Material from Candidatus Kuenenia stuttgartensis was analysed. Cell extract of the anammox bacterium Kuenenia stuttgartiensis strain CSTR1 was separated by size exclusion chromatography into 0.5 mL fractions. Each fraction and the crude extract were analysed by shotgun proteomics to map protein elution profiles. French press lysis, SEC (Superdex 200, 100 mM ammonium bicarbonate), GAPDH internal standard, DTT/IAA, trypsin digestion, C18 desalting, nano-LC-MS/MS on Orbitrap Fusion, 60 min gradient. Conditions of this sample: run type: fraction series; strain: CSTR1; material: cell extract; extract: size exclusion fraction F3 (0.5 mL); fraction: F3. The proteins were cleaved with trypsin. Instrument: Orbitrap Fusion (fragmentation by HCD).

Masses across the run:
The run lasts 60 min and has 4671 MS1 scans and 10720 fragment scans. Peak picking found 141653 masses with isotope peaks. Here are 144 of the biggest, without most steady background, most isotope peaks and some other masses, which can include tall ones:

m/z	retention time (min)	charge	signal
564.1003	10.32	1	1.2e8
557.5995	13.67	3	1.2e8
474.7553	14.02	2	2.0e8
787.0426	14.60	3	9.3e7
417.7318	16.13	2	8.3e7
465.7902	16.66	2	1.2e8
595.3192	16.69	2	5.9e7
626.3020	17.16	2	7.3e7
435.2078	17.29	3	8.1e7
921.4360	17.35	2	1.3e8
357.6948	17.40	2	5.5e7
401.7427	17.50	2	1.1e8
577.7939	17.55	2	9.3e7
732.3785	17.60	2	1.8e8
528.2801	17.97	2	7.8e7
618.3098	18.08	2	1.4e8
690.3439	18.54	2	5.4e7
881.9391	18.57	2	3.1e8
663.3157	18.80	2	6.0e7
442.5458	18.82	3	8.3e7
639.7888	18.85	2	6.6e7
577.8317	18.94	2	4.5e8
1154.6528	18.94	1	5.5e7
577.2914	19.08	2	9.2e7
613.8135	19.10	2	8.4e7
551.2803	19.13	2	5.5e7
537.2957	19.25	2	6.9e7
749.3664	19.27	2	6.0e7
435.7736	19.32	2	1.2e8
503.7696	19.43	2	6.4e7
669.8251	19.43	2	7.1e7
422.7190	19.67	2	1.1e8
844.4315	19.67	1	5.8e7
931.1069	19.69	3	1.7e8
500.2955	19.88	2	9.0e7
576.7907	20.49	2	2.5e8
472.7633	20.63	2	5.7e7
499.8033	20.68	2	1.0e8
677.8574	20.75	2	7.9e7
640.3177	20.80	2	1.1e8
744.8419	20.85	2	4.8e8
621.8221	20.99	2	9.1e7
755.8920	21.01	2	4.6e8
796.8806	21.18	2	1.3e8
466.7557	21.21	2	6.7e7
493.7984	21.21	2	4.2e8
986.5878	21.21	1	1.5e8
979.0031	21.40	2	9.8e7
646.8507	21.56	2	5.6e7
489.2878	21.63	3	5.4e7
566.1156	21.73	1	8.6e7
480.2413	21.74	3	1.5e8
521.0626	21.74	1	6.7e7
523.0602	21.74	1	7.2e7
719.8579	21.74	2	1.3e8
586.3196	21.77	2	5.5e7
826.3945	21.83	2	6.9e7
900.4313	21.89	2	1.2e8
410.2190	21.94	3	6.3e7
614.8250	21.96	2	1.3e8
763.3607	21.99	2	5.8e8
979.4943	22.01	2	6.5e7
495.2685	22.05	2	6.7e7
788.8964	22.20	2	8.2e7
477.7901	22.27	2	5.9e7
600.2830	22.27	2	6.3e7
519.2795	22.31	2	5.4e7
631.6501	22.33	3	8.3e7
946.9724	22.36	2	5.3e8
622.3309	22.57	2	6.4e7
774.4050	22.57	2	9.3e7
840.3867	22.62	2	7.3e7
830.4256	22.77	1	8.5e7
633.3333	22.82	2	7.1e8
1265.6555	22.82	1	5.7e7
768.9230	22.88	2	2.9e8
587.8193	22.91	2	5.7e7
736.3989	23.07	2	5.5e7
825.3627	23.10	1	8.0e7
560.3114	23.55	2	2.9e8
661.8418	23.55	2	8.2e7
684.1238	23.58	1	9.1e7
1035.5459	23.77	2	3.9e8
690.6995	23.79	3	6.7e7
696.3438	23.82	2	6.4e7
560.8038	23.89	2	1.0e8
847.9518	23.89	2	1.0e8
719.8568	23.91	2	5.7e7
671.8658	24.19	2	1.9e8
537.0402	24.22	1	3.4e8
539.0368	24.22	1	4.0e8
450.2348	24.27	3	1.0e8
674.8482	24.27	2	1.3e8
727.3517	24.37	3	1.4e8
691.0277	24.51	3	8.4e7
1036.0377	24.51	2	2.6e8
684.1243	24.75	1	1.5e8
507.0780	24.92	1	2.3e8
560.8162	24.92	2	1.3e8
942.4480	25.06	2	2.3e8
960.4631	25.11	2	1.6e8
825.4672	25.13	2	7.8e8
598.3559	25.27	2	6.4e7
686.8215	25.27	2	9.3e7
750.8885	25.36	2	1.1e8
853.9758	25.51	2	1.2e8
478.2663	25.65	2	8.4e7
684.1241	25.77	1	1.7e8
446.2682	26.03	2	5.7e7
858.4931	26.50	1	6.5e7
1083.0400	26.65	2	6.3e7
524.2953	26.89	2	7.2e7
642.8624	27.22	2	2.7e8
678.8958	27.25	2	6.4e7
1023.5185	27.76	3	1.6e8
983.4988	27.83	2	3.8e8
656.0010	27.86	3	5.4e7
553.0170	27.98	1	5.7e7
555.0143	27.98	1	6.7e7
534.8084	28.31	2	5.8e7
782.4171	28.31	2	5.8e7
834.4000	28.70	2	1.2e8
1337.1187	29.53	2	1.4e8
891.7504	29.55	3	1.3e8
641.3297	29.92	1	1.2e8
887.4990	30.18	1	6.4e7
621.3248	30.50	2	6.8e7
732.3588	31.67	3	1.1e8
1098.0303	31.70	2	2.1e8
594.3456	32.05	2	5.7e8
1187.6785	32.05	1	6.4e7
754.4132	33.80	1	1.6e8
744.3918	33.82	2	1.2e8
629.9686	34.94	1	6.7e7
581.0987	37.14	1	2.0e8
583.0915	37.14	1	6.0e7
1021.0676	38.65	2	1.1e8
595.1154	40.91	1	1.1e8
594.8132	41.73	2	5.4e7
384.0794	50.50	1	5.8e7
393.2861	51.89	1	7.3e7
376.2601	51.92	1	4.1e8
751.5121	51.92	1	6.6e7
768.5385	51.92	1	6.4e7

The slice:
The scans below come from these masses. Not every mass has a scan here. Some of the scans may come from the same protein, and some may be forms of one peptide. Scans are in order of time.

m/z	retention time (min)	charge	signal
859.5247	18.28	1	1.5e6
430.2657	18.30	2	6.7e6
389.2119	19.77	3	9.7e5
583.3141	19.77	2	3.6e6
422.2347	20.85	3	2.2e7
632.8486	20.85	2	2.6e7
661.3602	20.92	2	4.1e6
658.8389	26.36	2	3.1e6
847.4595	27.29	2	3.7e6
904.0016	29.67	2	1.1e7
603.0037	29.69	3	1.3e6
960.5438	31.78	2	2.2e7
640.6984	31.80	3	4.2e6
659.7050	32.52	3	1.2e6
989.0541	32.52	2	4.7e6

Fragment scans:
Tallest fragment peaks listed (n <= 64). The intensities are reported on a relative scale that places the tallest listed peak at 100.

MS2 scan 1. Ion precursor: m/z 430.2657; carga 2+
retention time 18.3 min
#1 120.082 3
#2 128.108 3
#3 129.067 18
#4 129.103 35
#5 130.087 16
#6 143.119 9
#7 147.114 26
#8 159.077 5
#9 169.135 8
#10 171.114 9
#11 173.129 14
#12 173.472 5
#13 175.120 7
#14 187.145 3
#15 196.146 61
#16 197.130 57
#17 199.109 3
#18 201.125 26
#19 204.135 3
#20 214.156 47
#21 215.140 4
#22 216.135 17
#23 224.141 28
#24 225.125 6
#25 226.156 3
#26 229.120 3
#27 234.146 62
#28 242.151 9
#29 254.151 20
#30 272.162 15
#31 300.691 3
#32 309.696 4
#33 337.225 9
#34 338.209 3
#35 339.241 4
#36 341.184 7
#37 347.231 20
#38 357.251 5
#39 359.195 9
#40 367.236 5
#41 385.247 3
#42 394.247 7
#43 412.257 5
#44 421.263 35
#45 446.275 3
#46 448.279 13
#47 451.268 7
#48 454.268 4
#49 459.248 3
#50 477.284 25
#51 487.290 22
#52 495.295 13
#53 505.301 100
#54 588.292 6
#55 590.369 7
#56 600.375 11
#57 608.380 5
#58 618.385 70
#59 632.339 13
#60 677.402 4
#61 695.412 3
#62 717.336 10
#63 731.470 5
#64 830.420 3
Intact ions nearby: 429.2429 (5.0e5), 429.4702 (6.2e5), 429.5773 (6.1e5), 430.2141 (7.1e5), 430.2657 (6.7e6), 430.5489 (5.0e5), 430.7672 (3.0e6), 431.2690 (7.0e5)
Possible peptides:
1. QIIGTLSK, 99%
From: Putative ABC-type transport system (ATPase component) (KsCSTR_20420, Q1Q2T1, Kuenenia stuttgartiensis)
Fragment ions: y1-H2O (129.103), y1-NH3 (130.087), int. IG-CO (143.119), y1 (147.114), int. GT (159.077), int. IG (171.114), int. LS-CO (173.129), int. TL-CO (187.145), int. TL-H2O (197.130), int. LS (201.125), a2 (214.156), int. TL (215.140), y2-H2O (216.135), b2-H2O (224.141), b2-NH3 (225.125), y2 (234.146), b2 (242.151), int. IGT-H2O (254.151), int. IGT (272.162), y6-H2O^2 (300.691), y6^2 (309.696), b3-H2O (337.225), b3-NH3 (338.209), y3 (347.231), int. GTLS (359.195), int. IIGT (385.247), b4-H2O (394.247), b4 (412.257), p-H2O^2 (421.263), y4 (448.279), y5-H2O (487.290), b5-H2O (495.295), y5 (505.301), y6-H2O (600.375), b6-H2O (608.380), y6 (618.385), b7-H2O (695.412), y7 (731.470)

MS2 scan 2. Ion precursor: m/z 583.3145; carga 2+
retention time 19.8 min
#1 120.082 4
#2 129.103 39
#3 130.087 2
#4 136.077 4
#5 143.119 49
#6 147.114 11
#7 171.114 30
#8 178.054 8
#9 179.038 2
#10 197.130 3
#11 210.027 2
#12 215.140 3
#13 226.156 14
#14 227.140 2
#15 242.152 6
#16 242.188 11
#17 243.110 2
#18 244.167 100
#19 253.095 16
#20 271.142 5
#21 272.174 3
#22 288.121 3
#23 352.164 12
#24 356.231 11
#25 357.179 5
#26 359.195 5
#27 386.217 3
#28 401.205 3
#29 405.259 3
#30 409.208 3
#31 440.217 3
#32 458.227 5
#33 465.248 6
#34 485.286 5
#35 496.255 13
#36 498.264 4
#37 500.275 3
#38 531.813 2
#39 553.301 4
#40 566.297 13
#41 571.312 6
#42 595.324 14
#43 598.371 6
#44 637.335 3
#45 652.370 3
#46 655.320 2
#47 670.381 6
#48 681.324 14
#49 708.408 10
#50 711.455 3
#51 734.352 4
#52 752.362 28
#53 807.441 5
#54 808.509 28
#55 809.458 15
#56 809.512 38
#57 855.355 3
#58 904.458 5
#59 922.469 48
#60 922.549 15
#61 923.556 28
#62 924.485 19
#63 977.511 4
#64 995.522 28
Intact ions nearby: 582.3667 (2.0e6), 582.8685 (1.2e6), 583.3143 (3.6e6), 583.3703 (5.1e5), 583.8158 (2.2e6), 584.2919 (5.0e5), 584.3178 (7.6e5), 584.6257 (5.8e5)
Possible peptides:
1. GLADTLVHDPK, 99%
From: Putative ABC-type transport system (ATPase component) (KsCSTR_20420, Q1Q2T1, Kuenenia stuttgartiensis)
Fragment ions: y1-H2O (129.103), y1-NH3 (130.087), a2 (143.119), y1 (147.114), b2 (171.114), int. TL-H2O (197.130), int. TL (215.140), y2-H2O (226.156), y2-NH3 (227.140), b3 (242.152), y2 (244.167), int. HD (253.095), int. ADT (288.121), int. VHD (352.164), b4 (357.179), y3 (359.195), int. LADT (401.205), b5-H2O (440.217), b5 (458.227), int. LVHD (465.248), y4 (496.255), y9^2 (498.264), b6-H2O (553.301), b6 (571.312), y5 (595.324), b7-H2O (652.370), b7 (670.381), y6 (708.408), b8 (807.441), y7 (809.458), b9-H2O (904.458), b9 (922.469), y8 (924.485), y9-H2O (977.511), y9 (995.522)

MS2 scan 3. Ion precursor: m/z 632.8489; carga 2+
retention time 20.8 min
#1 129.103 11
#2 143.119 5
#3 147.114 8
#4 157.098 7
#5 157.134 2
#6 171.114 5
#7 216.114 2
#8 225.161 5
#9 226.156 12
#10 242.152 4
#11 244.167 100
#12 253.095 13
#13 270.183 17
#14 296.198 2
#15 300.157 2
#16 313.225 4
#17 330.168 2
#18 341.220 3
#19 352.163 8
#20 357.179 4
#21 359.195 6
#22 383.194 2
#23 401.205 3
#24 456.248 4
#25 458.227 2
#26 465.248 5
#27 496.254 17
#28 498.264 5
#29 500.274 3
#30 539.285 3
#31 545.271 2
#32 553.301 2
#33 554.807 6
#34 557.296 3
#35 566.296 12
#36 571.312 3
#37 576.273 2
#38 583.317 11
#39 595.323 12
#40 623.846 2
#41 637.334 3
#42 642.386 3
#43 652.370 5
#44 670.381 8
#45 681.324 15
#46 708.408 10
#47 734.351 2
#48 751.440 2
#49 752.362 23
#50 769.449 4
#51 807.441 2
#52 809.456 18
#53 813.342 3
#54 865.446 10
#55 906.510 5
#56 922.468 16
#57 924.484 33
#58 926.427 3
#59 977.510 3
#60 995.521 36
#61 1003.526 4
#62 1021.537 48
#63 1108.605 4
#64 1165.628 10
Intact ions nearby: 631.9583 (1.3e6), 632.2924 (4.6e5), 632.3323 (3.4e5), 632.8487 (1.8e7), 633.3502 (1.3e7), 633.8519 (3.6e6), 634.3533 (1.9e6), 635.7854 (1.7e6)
Compared with scan 2, the neutral mass is about 99.07 Da heavier. The peaks in common include that scan's y3, y4, y5, y6, y7, y8, y9 and y9^2. Shifted by that mass: that scan's b2 to 270.183 (b3 here), b3 to 341.220 (b4 here), b4 to 456.248 (b5 here), b5 to 557.296 (b6 here), b6 to 670.381 (b7 here).
Possible peptides:
1. VGLADTLVHDPK, 99%
From: Putative ABC-type transport system (ATPase component) (KsCSTR_20420, Q1Q2T1, Kuenenia stuttgartiensis)
Fragment ions: a2 (129.103), int. GL-CO (143.119), y1 (147.114), b2 (157.098), int. GL (171.114), y2-H2O (226.156), int. GLA (242.152), y2 (244.167), int. HD (253.095), b3 (270.183), int. LAD (300.157), a4 (313.225), int. DTL (330.168), b4 (341.220), int. VHD (352.163), int. GLAD (357.179), y3 (359.195), int. LADT (401.205), b5 (456.248), int. LVHD (465.248), y4 (496.254), y9^2 (498.264), b6-H2O (539.285), y10^2 (554.807), b6 (557.296), y11^2 (583.317), y5 (595.323), p-H2O^2 (623.846), a7 (642.386), b7-H2O (652.370), b7 (670.381), y6 (708.408), b8-H2O (751.440), b8 (769.449), y7 (809.456), b9 (906.510), y8 (924.484), y9-H2O (977.510), y9 (995.521), b10-H2O (1003.526), b10 (1021.537), y10 (1108.605), y11 (1165.628)

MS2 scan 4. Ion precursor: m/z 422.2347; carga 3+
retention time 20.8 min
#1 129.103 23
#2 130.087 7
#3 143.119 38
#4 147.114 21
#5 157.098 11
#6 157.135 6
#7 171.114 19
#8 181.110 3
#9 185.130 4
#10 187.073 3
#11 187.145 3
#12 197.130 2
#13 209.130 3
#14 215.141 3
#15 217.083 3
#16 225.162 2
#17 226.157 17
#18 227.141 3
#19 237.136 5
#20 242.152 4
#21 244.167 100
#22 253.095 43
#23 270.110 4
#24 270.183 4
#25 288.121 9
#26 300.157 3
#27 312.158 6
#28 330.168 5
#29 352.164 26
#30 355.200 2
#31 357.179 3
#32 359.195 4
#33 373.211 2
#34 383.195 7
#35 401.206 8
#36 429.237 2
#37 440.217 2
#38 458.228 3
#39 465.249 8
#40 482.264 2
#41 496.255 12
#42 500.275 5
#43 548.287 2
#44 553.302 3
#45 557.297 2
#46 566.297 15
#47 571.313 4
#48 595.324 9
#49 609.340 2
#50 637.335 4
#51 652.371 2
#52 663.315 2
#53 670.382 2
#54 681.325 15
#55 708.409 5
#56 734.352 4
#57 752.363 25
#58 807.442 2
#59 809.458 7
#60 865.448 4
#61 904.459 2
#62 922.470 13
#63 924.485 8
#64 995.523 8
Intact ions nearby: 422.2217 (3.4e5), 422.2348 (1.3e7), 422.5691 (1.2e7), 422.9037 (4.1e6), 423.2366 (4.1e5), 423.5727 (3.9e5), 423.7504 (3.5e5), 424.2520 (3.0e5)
The same neutral mass as scan 3, at another charge and at about the same time. Shared peaks include that scan's y2, y3, y4, y5, y6, y7, y8 and y9.
Possible peptides:
1. VGLADTLVHDPK, 99%
From: Putative ABC-type transport system (ATPase component) (KsCSTR_20420, Q1Q2T1, Kuenenia stuttgartiensis)
Fragment ions: a2 (129.103), y1-NH3 (130.087), y1 (147.114), b2 (157.098), y2-H2O (226.157), y2-NH3 (227.141), int. GLA (242.152), y2 (244.167), int. ADT-H2O (270.110), b3 (270.183), int. ADT (288.121), int. LAD (300.157), int. DTL-H2O (312.158), int. DTL (330.168), int. VHD (352.164), int. GLAD (357.179), y3 (359.195), int. LADT (401.206), int. DTLV (429.237), int. LVHD (465.249), y4 (496.255), b6 (557.297), y5 (595.324), b7-H2O (652.371), b7 (670.382), y6 (708.409), y7 (809.458), y8 (924.485), y9 (995.523)

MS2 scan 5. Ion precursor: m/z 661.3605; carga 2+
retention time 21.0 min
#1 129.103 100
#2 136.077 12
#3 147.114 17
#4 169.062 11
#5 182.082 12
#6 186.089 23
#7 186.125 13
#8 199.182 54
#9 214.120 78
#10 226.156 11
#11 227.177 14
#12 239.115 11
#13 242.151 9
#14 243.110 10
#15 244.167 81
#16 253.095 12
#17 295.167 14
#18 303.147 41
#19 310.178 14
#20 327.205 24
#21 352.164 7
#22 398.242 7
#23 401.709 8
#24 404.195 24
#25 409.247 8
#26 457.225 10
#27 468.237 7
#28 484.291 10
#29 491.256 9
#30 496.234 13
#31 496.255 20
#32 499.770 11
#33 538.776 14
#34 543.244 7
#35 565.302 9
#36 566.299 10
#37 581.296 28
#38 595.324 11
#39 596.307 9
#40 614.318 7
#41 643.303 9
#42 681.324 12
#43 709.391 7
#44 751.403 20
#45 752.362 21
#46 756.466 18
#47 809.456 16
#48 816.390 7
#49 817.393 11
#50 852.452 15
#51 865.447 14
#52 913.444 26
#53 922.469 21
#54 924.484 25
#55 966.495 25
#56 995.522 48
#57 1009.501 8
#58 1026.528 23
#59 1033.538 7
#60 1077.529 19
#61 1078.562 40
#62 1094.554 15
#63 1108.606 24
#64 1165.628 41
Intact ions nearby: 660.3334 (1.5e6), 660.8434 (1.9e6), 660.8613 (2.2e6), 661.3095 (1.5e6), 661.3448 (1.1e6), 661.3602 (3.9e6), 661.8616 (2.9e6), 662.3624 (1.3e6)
Relative to scan 3, this peptide measures about 57.02 Da heavier. Recurring here: that scan's y2, y4, y5, y7, y8, y9, y10 and y11. Moved by the same mass: that scan's b2 to 214.120, b3 to 327.205, b4 to 398.242, b6 to 614.318, b10 to 1078.562.
Possible peptides:
1. (+57.02)-VGLADTLVHDPK, 80%
From: Putative ABC-type transport system (ATPase component) (KsCSTR_20420, Q1Q2T1, Kuenenia stuttgartiensis), if the peptide is right
Fragment ions: a1 (129.103), y1 (147.114), a2 (186.125), b2 (214.120), y2-H2O (226.156), int. GLA (242.151), y2 (244.167), int. HD (253.095), b3 (327.205), int. VHD (352.164), b4 (398.242), y4 (496.255), y5 (595.324), b6-H2O (596.307), b6 (614.318), b7-H2O (709.391), y7 (809.456), y8 (924.484), y9 (995.522), b10 (1078.562), y10 (1108.606), y11 (1165.628)

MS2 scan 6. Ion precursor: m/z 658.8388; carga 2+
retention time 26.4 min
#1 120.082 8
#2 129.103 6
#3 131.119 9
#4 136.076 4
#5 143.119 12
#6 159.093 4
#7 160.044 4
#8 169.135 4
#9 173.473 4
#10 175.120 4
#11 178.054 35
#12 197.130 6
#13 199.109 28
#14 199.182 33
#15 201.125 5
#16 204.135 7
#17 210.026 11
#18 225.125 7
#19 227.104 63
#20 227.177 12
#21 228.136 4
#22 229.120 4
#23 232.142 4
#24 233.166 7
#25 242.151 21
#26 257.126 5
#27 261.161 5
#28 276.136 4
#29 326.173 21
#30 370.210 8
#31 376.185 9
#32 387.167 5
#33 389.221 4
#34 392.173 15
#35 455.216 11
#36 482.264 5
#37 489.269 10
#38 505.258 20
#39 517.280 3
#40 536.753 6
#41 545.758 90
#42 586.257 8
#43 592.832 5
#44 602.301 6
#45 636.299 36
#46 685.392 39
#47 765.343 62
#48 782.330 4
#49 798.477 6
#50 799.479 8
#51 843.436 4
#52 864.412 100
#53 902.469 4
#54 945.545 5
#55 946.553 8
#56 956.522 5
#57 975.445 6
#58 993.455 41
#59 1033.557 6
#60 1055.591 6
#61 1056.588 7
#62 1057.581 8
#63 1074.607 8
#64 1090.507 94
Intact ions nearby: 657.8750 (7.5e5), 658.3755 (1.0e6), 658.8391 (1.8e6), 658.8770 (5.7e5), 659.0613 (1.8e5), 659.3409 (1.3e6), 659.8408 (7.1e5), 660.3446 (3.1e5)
Possible peptides:
1. ILPEVEMIC(+57.02)GR, 99%
From: Putative ABC-type transport system (ATPase component) (KsCSTR_20420, Q1Q2T1, Kuenenia stuttgartiensis)
Fragment ions: y1 (175.120), int. PE-CO (199.109), a2 (199.182), int. EV-CO (201.125), int. PE (227.104), b2 (227.177), int. EV (229.120), y2 (232.142), int. PEV (326.173), y3 (392.173), int. PEVE (455.216), y4 (505.258), y9-H2O^2 (536.753), y9^2 (545.758), int. PEVEM (586.257), y10^2 (602.301), y5 (636.299), y6 (765.343), y7 (864.412), y8-H2O (975.445), y8 (993.455), y9 (1090.507)

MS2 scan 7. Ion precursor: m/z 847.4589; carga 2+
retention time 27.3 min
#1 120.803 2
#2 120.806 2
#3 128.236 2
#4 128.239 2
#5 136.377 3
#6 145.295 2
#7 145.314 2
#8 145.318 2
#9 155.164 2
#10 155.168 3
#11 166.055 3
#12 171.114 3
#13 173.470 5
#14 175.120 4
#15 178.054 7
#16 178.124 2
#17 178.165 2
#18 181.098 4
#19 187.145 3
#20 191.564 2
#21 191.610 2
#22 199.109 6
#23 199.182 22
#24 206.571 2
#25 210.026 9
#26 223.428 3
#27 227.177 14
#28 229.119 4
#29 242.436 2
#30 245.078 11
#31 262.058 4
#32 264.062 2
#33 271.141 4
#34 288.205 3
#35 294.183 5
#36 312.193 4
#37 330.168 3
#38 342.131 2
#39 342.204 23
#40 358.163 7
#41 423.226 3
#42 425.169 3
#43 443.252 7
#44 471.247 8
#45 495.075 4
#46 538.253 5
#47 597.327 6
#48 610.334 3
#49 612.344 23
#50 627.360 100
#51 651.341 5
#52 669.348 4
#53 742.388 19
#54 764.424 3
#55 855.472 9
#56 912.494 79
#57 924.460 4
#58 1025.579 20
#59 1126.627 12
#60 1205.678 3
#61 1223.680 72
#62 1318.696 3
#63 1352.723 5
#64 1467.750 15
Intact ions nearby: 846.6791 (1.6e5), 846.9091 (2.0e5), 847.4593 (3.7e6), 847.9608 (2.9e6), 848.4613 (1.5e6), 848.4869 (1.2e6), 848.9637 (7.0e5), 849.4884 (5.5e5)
Possible peptides:
1. ILDEPTIGLDPNQIR, 99%
From: Putative ABC-type transport system (ATPase component) (KsCSTR_20420, Q1Q2T1, Kuenenia stuttgartiensis)
Fragment ions: int. IG (171.114), y1 (175.120), int. PT-H2O (181.098), int. PT (199.109), a2 (199.182), b2 (227.177), int. LD (229.119), int. DE (245.078), y2 (288.205), int. PTI-H2O (294.183), int. PTI (312.193), int. DEP (342.131), b3 (342.204), int. LDE (358.163), a4 (443.252), b4 (471.247), int. PTIGLD (597.327), y5-NH3 (610.334), y11^2 (612.344), y5 (627.360), b6-H2O (651.341), b6 (669.348), y6 (742.388), b7-H2O (764.424), y7 (855.472), y8 (912.494), y9 (1025.579), y10 (1126.627), y11-H2O (1205.678), y11 (1223.680), y12 (1352.723), y13 (1467.750)

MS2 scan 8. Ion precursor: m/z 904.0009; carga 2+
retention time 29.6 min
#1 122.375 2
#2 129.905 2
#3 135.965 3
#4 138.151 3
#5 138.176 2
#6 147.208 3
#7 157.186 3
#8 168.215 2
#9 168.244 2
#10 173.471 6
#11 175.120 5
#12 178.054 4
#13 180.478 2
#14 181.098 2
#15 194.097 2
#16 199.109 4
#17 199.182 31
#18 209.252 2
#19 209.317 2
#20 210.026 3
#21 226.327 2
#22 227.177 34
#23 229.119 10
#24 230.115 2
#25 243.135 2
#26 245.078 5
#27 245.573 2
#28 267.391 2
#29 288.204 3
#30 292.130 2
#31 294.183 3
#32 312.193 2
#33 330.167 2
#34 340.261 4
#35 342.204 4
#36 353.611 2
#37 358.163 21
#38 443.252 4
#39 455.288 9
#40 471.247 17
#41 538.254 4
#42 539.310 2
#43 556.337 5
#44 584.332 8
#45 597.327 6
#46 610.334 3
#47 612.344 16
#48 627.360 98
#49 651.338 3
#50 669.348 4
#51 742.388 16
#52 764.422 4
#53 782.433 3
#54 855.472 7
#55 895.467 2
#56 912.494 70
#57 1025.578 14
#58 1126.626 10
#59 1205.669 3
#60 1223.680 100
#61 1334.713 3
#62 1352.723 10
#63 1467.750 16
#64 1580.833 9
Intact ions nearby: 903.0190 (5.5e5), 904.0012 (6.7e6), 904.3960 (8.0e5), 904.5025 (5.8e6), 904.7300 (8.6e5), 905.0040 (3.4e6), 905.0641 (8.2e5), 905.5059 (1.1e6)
Against scan 7, the neutral mass is about 113.08 Da heavier. The peaks in common include that scan's y7, y8, y9, y10, y11, y11^2, y12 and y13. Moved by the same mass: that scan's b3 to 455.288 (b4 here), b4 to 584.332 (b5 here), b6 to 782.433 (b7 here).
Possible peptides:
1. LILDEPTIGLDPNQIR, 99%
From: Putative ABC-type transport system (ATPase component) (KsCSTR_20420, Q1Q2T1, Kuenenia stuttgartiensis)
Fragment ions: y1 (175.120), int. PT-H2O (181.098), int. PT (199.109), a2 (199.182), b2 (227.177), int. LD (229.119), int. DE (245.078), y2 (288.204), int. PTI-H2O (294.183), int. PTI (312.193), b3 (340.261), int. ILD (342.204), int. LDE (358.163), b4 (455.288), int. ILDE (471.247), a5 (556.337), b5 (584.332), int. PTIGLD (597.327), y5-NH3 (610.334), y11^2 (612.344), y5 (627.360), y6 (742.388), b7-H2O (764.422), b7 (782.433), y7 (855.472), y8-NH3 (895.467), y8 (912.494), y9 (1025.578), y10 (1126.626), y11-H2O (1205.669), y11 (1223.680), y12-H2O (1334.713), y12 (1352.723), y13 (1467.750), y14 (1580.833)

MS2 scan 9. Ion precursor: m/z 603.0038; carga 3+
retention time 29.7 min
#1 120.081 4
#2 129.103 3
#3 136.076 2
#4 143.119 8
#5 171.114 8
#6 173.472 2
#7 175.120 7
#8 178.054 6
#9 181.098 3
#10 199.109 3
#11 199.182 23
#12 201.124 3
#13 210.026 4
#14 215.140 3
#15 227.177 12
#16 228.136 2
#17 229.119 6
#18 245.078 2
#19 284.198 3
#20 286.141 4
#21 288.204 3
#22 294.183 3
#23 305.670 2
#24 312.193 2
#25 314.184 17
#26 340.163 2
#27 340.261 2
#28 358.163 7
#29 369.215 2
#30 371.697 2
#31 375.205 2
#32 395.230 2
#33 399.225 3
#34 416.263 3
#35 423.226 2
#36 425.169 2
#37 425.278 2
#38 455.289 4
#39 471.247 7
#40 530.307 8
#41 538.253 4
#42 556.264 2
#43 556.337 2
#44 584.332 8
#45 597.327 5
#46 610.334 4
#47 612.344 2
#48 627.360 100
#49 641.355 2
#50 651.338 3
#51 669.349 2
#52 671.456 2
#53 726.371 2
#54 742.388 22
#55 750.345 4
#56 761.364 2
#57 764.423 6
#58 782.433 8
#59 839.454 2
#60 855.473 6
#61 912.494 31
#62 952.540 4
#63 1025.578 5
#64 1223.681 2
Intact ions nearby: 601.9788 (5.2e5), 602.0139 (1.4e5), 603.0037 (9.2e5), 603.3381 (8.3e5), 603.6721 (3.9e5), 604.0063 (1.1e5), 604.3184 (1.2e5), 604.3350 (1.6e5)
The same neutral mass as scan 8, in a different charge state and at about the same time. Shared peaks include that scan's y2, y5, y6, y7, y8, y9, y11 and y11^2.
Possible peptides:
1. LILDEPTIGLDPNQIR, 99%
From: Putative ABC-type transport system (ATPase component) (KsCSTR_20420, Q1Q2T1, Kuenenia stuttgartiensis)
Fragment ions: int. IG-CO (143.119), int. IG (171.114), y1 (175.120), int. PT-H2O (181.098), int. PT (199.109), a2 (199.182), int. LD-CO (201.124), int. TI (215.140), b2 (227.177), int. LD (229.119), int. DE (245.078), int. IGL (284.198), int. GLD (286.141), y2 (288.204), int. PTI-H2O (294.183), y5-NH3^2 (305.670), int. PTI (312.193), y5^2 (314.184), int. PNQ (340.163), b3 (340.261), int. LDE (358.163), int. PTIG (369.215), y6^2 (371.697), int. IGLD (399.225), y3 (416.263), b4 (455.289), int. ILDE (471.247), y4 (530.307), a5 (556.337), b5 (584.332), p-NH3^3 (597.327), y5-NH3 (610.334), y11^2 (612.344), y5 (627.360), y6 (742.388), b7-H2O (764.423), b7 (782.433), y7 (855.473), y8 (912.494), b9 (952.540), y9 (1025.578), y11 (1223.681)

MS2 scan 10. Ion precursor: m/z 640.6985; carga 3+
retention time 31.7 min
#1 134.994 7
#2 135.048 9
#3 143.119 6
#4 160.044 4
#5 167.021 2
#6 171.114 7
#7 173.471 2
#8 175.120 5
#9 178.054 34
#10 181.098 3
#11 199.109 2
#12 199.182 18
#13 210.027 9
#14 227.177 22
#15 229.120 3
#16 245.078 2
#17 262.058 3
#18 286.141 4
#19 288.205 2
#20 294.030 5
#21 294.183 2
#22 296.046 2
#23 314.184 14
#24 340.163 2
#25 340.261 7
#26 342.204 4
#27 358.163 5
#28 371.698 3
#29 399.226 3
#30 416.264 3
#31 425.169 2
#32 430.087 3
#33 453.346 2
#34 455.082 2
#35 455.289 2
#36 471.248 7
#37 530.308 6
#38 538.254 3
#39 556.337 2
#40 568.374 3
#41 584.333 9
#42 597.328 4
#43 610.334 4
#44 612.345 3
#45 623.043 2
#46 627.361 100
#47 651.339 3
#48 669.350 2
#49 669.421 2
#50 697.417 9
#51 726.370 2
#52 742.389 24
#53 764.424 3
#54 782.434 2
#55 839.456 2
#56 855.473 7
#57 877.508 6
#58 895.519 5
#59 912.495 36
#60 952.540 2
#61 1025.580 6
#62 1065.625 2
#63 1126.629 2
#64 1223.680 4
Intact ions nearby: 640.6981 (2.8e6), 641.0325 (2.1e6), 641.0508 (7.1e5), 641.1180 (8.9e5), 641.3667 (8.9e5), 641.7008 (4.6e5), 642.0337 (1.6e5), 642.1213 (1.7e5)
Against scan 9, the neutral mass is about 113.08 Da heavier. Recurring here: that scan's y5^2, y6, y6^2, y7, y8, y9, y11 and y11^2. Moved by the same mass: that scan's b4 to 568.374 (b5 here), b5 to 697.417 (b6 here), b7 to 895.519 (b8 here), b9 to 1065.625 (b10 here).
Possible peptides:
1. ILILDEPTIGLDPNQIR, 99%
From: Putative ABC-type transport system (ATPase component) (KsCSTR_20420, Q1Q2T1, Kuenenia stuttgartiensis)
Fragment ions: int. IG-CO (143.119), int. IG (171.114), y1 (175.120), int. PT-H2O (181.098), int. PT (199.109), a2 (199.182), b2 (227.177), int. LD (229.120), int. DE (245.078), int. GLD (286.141), y2 (288.205), y5^2 (314.184), int. PNQ (340.163), b3 (340.261), int. ILD (342.204), int. LDE (358.163), y6^2 (371.698), int. IGLD (399.226), y3 (416.264), b4 (453.346), int. LILD (455.289), int. ILDE (471.248), y4 (530.308), b5 (568.374), int. PTIGLD (597.328), y5-NH3 (610.334), y11^2 (612.345), y5 (627.361), a6 (669.421), b6 (697.417), y6 (742.389), y7 (855.473), b8-H2O (877.508), b8 (895.519), y8 (912.495), y9 (1025.580), b10 (1065.625), y10 (1126.629), y11 (1223.680)

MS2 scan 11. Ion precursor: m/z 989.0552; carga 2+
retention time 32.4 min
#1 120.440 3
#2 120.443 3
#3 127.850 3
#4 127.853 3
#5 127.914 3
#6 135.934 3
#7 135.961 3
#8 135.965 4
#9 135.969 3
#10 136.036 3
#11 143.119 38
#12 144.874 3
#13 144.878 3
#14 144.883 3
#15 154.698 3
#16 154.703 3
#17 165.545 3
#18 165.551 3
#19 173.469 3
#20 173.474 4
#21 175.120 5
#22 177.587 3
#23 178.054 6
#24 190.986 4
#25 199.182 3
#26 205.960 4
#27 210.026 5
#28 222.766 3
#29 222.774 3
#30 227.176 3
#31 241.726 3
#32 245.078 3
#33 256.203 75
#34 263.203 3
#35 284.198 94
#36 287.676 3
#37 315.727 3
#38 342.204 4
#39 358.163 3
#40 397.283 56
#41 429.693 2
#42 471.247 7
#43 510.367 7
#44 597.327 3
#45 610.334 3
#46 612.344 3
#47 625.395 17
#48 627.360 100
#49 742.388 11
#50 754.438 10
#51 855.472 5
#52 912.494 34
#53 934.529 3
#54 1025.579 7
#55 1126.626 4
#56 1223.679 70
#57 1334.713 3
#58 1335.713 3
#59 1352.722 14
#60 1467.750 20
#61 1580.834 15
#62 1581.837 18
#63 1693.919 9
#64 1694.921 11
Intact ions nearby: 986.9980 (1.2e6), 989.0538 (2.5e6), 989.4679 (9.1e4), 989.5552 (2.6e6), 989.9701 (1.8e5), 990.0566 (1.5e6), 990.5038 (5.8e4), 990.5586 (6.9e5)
Against scan 10, the neutral mass is about 57.02 Da heavier. The peaks in common include scan 10's y5, y6, y7, y8, y9, y10, y11 and y11^2. Shifted by that mass: that scan's b2 to 284.198, b3 to 397.283, b4 to 510.367, b5 to 625.395, b6 to 754.438.
Possible peptides:
1. (+57.02)-ILILDEPTIGLDPNQIR, 70%
From: Putative ABC-type transport system (ATPase component) (KsCSTR_20420, Q1Q2T1, Kuenenia stuttgartiensis), if the peptide is right
Fragment ions: a1 (143.119), y1 (175.120), int. LI-CO (199.182), int. LI (227.176), int. DE (245.078), a2 (256.203), b2 (284.198), int. ILD (342.204), int. LDE (358.163), b3 (397.283), int. ILDE (471.247), b4 (510.367), int. PTIGLD (597.327), y5-NH3 (610.334), y11^2 (612.344), b5 (625.395), y5 (627.360), y6 (742.388), b6 (754.438), y7 (855.472), y8 (912.494), b8-H2O (934.529), y9 (1025.579), y10 (1126.626), y11 (1223.679), y12-H2O (1334.713), y12-H2O M+1 (1335.713), y12 (1352.722), y13 (1467.750), y14 (1580.834), y14 M+1 (1581.837), y15 (1693.919), y15 M+1 (1694.921)

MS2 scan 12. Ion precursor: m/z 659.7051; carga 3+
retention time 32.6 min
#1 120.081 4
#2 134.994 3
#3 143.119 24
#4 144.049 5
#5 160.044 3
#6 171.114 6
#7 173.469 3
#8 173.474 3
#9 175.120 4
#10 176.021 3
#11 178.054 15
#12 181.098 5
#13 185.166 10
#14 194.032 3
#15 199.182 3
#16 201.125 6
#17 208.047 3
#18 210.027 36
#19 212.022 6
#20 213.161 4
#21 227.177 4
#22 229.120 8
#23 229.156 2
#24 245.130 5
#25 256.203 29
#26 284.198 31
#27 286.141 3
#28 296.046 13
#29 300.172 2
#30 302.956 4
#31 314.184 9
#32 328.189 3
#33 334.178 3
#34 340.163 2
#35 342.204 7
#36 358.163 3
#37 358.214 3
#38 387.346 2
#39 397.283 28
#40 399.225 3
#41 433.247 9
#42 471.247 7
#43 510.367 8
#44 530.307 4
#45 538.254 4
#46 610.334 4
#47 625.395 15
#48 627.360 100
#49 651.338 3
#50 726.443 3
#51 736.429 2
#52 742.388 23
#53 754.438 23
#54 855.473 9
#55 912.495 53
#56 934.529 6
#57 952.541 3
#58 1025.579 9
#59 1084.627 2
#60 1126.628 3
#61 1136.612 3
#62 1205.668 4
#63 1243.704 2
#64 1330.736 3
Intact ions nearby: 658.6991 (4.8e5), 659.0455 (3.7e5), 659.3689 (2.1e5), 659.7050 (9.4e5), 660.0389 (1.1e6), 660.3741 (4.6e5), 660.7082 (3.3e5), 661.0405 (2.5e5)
Compared with scan 10, the neutral mass is about 57.02 Da heavier. Shared peaks include scan 10's y4, y5, y5^2, y6, y7, y8, y9 and y10. Moved by the same mass: scan 10's b2 to 284.198, b3 to 397.283, b4 to 510.367, b5 to 625.395, b6 to 754.438.
Possible peptides:
1. (+57.02)-ILILDEPTIGLDPNQIR, 90%
From: Putative ABC-type transport system (ATPase component) (KsCSTR_20420, Q1Q2T1, Kuenenia stuttgartiensis)
Fragment ions: a1 (143.119), b1 (171.114), y1 (175.120), int. LI-CO (199.182), int. LD-CO (201.125), int. LI (227.177), int. LD (229.120), a2 (256.203), b2 (284.198), int. GLD (286.141), y5^2 (314.184), int. PNQ (340.163), int. ILD (342.204), int. LDE (358.163), b3 (397.283), int. IGLD (399.225), int. ILDE (471.247), b4 (510.367), y4 (530.307), y5-NH3 (610.334), b5 (625.395), y5 (627.360), a6 (726.443), b6-H2O (736.429), y6 (742.388), b6 (754.438), y7 (855.473), y8 (912.495), b8-H2O (934.529), b8 (952.541), y9 (1025.579), y10 (1126.628), y11-H2O (1205.668)

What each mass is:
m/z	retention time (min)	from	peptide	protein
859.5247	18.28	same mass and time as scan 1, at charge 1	QIIGTLSK	Putative ABC-type transport system (ATPase component) (Q1Q2T1)
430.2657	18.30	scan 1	QIIGTLSK	Putative ABC-type transport system (ATPase component) (Q1Q2T1)
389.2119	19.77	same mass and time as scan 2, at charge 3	GLADTLVHDPK	Putative ABC-type transport system (ATPase component) (Q1Q2T1)
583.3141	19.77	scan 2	GLADTLVHDPK	Putative ABC-type transport system (ATPase component) (Q1Q2T1)
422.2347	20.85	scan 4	VGLADTLVHDPK	Putative ABC-type transport system (ATPase component) (Q1Q2T1)
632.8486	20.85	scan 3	VGLADTLVHDPK	Putative ABC-type transport system (ATPase component) (Q1Q2T1)
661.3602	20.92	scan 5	(+57.02)-VGLADTLVHDPK (uncertain)	Putative ABC-type transport system (ATPase component) (Q1Q2T1), if the peptide is right
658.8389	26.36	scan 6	ILPEVEMIC(+57.02)GR	Putative ABC-type transport system (ATPase component) (Q1Q2T1)
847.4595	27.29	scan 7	ILDEPTIGLDPNQIR	Putative ABC-type transport system (ATPase component) (Q1Q2T1)
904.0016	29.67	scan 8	LILDEPTIGLDPNQIR	Putative ABC-type transport system (ATPase component) (Q1Q2T1)
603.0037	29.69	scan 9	LILDEPTIGLDPNQIR	Putative ABC-type transport system (ATPase component) (Q1Q2T1)
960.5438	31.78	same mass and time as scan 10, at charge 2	ILILDEPTIGLDPNQIR	Putative ABC-type transport system (ATPase component) (Q1Q2T1)
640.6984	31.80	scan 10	ILILDEPTIGLDPNQIR	Putative ABC-type transport system (ATPase component) (Q1Q2T1)
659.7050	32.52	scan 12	(+57.02)-ILILDEPTIGLDPNQIR	Putative ABC-type transport system (ATPase component) (Q1Q2T1)
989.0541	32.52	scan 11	(+57.02)-ILILDEPTIGLDPNQIR (uncertain)	Putative ABC-type transport system (ATPase component) (Q1Q2T1), if the peptide is right

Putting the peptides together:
- Scans 1, 2, 3, 4, 6, 7, 8, 9, 10 and 12: 7 peptides of Putative ABC-type transport system (ATPase component) (KsCSTR_20420, Q1Q2T1, Kuenenia stuttgartiensis). These scans cover residues 128-135, 141-169 and 190-200 of its 314 residues. Scans 5 and 11 may belong here too.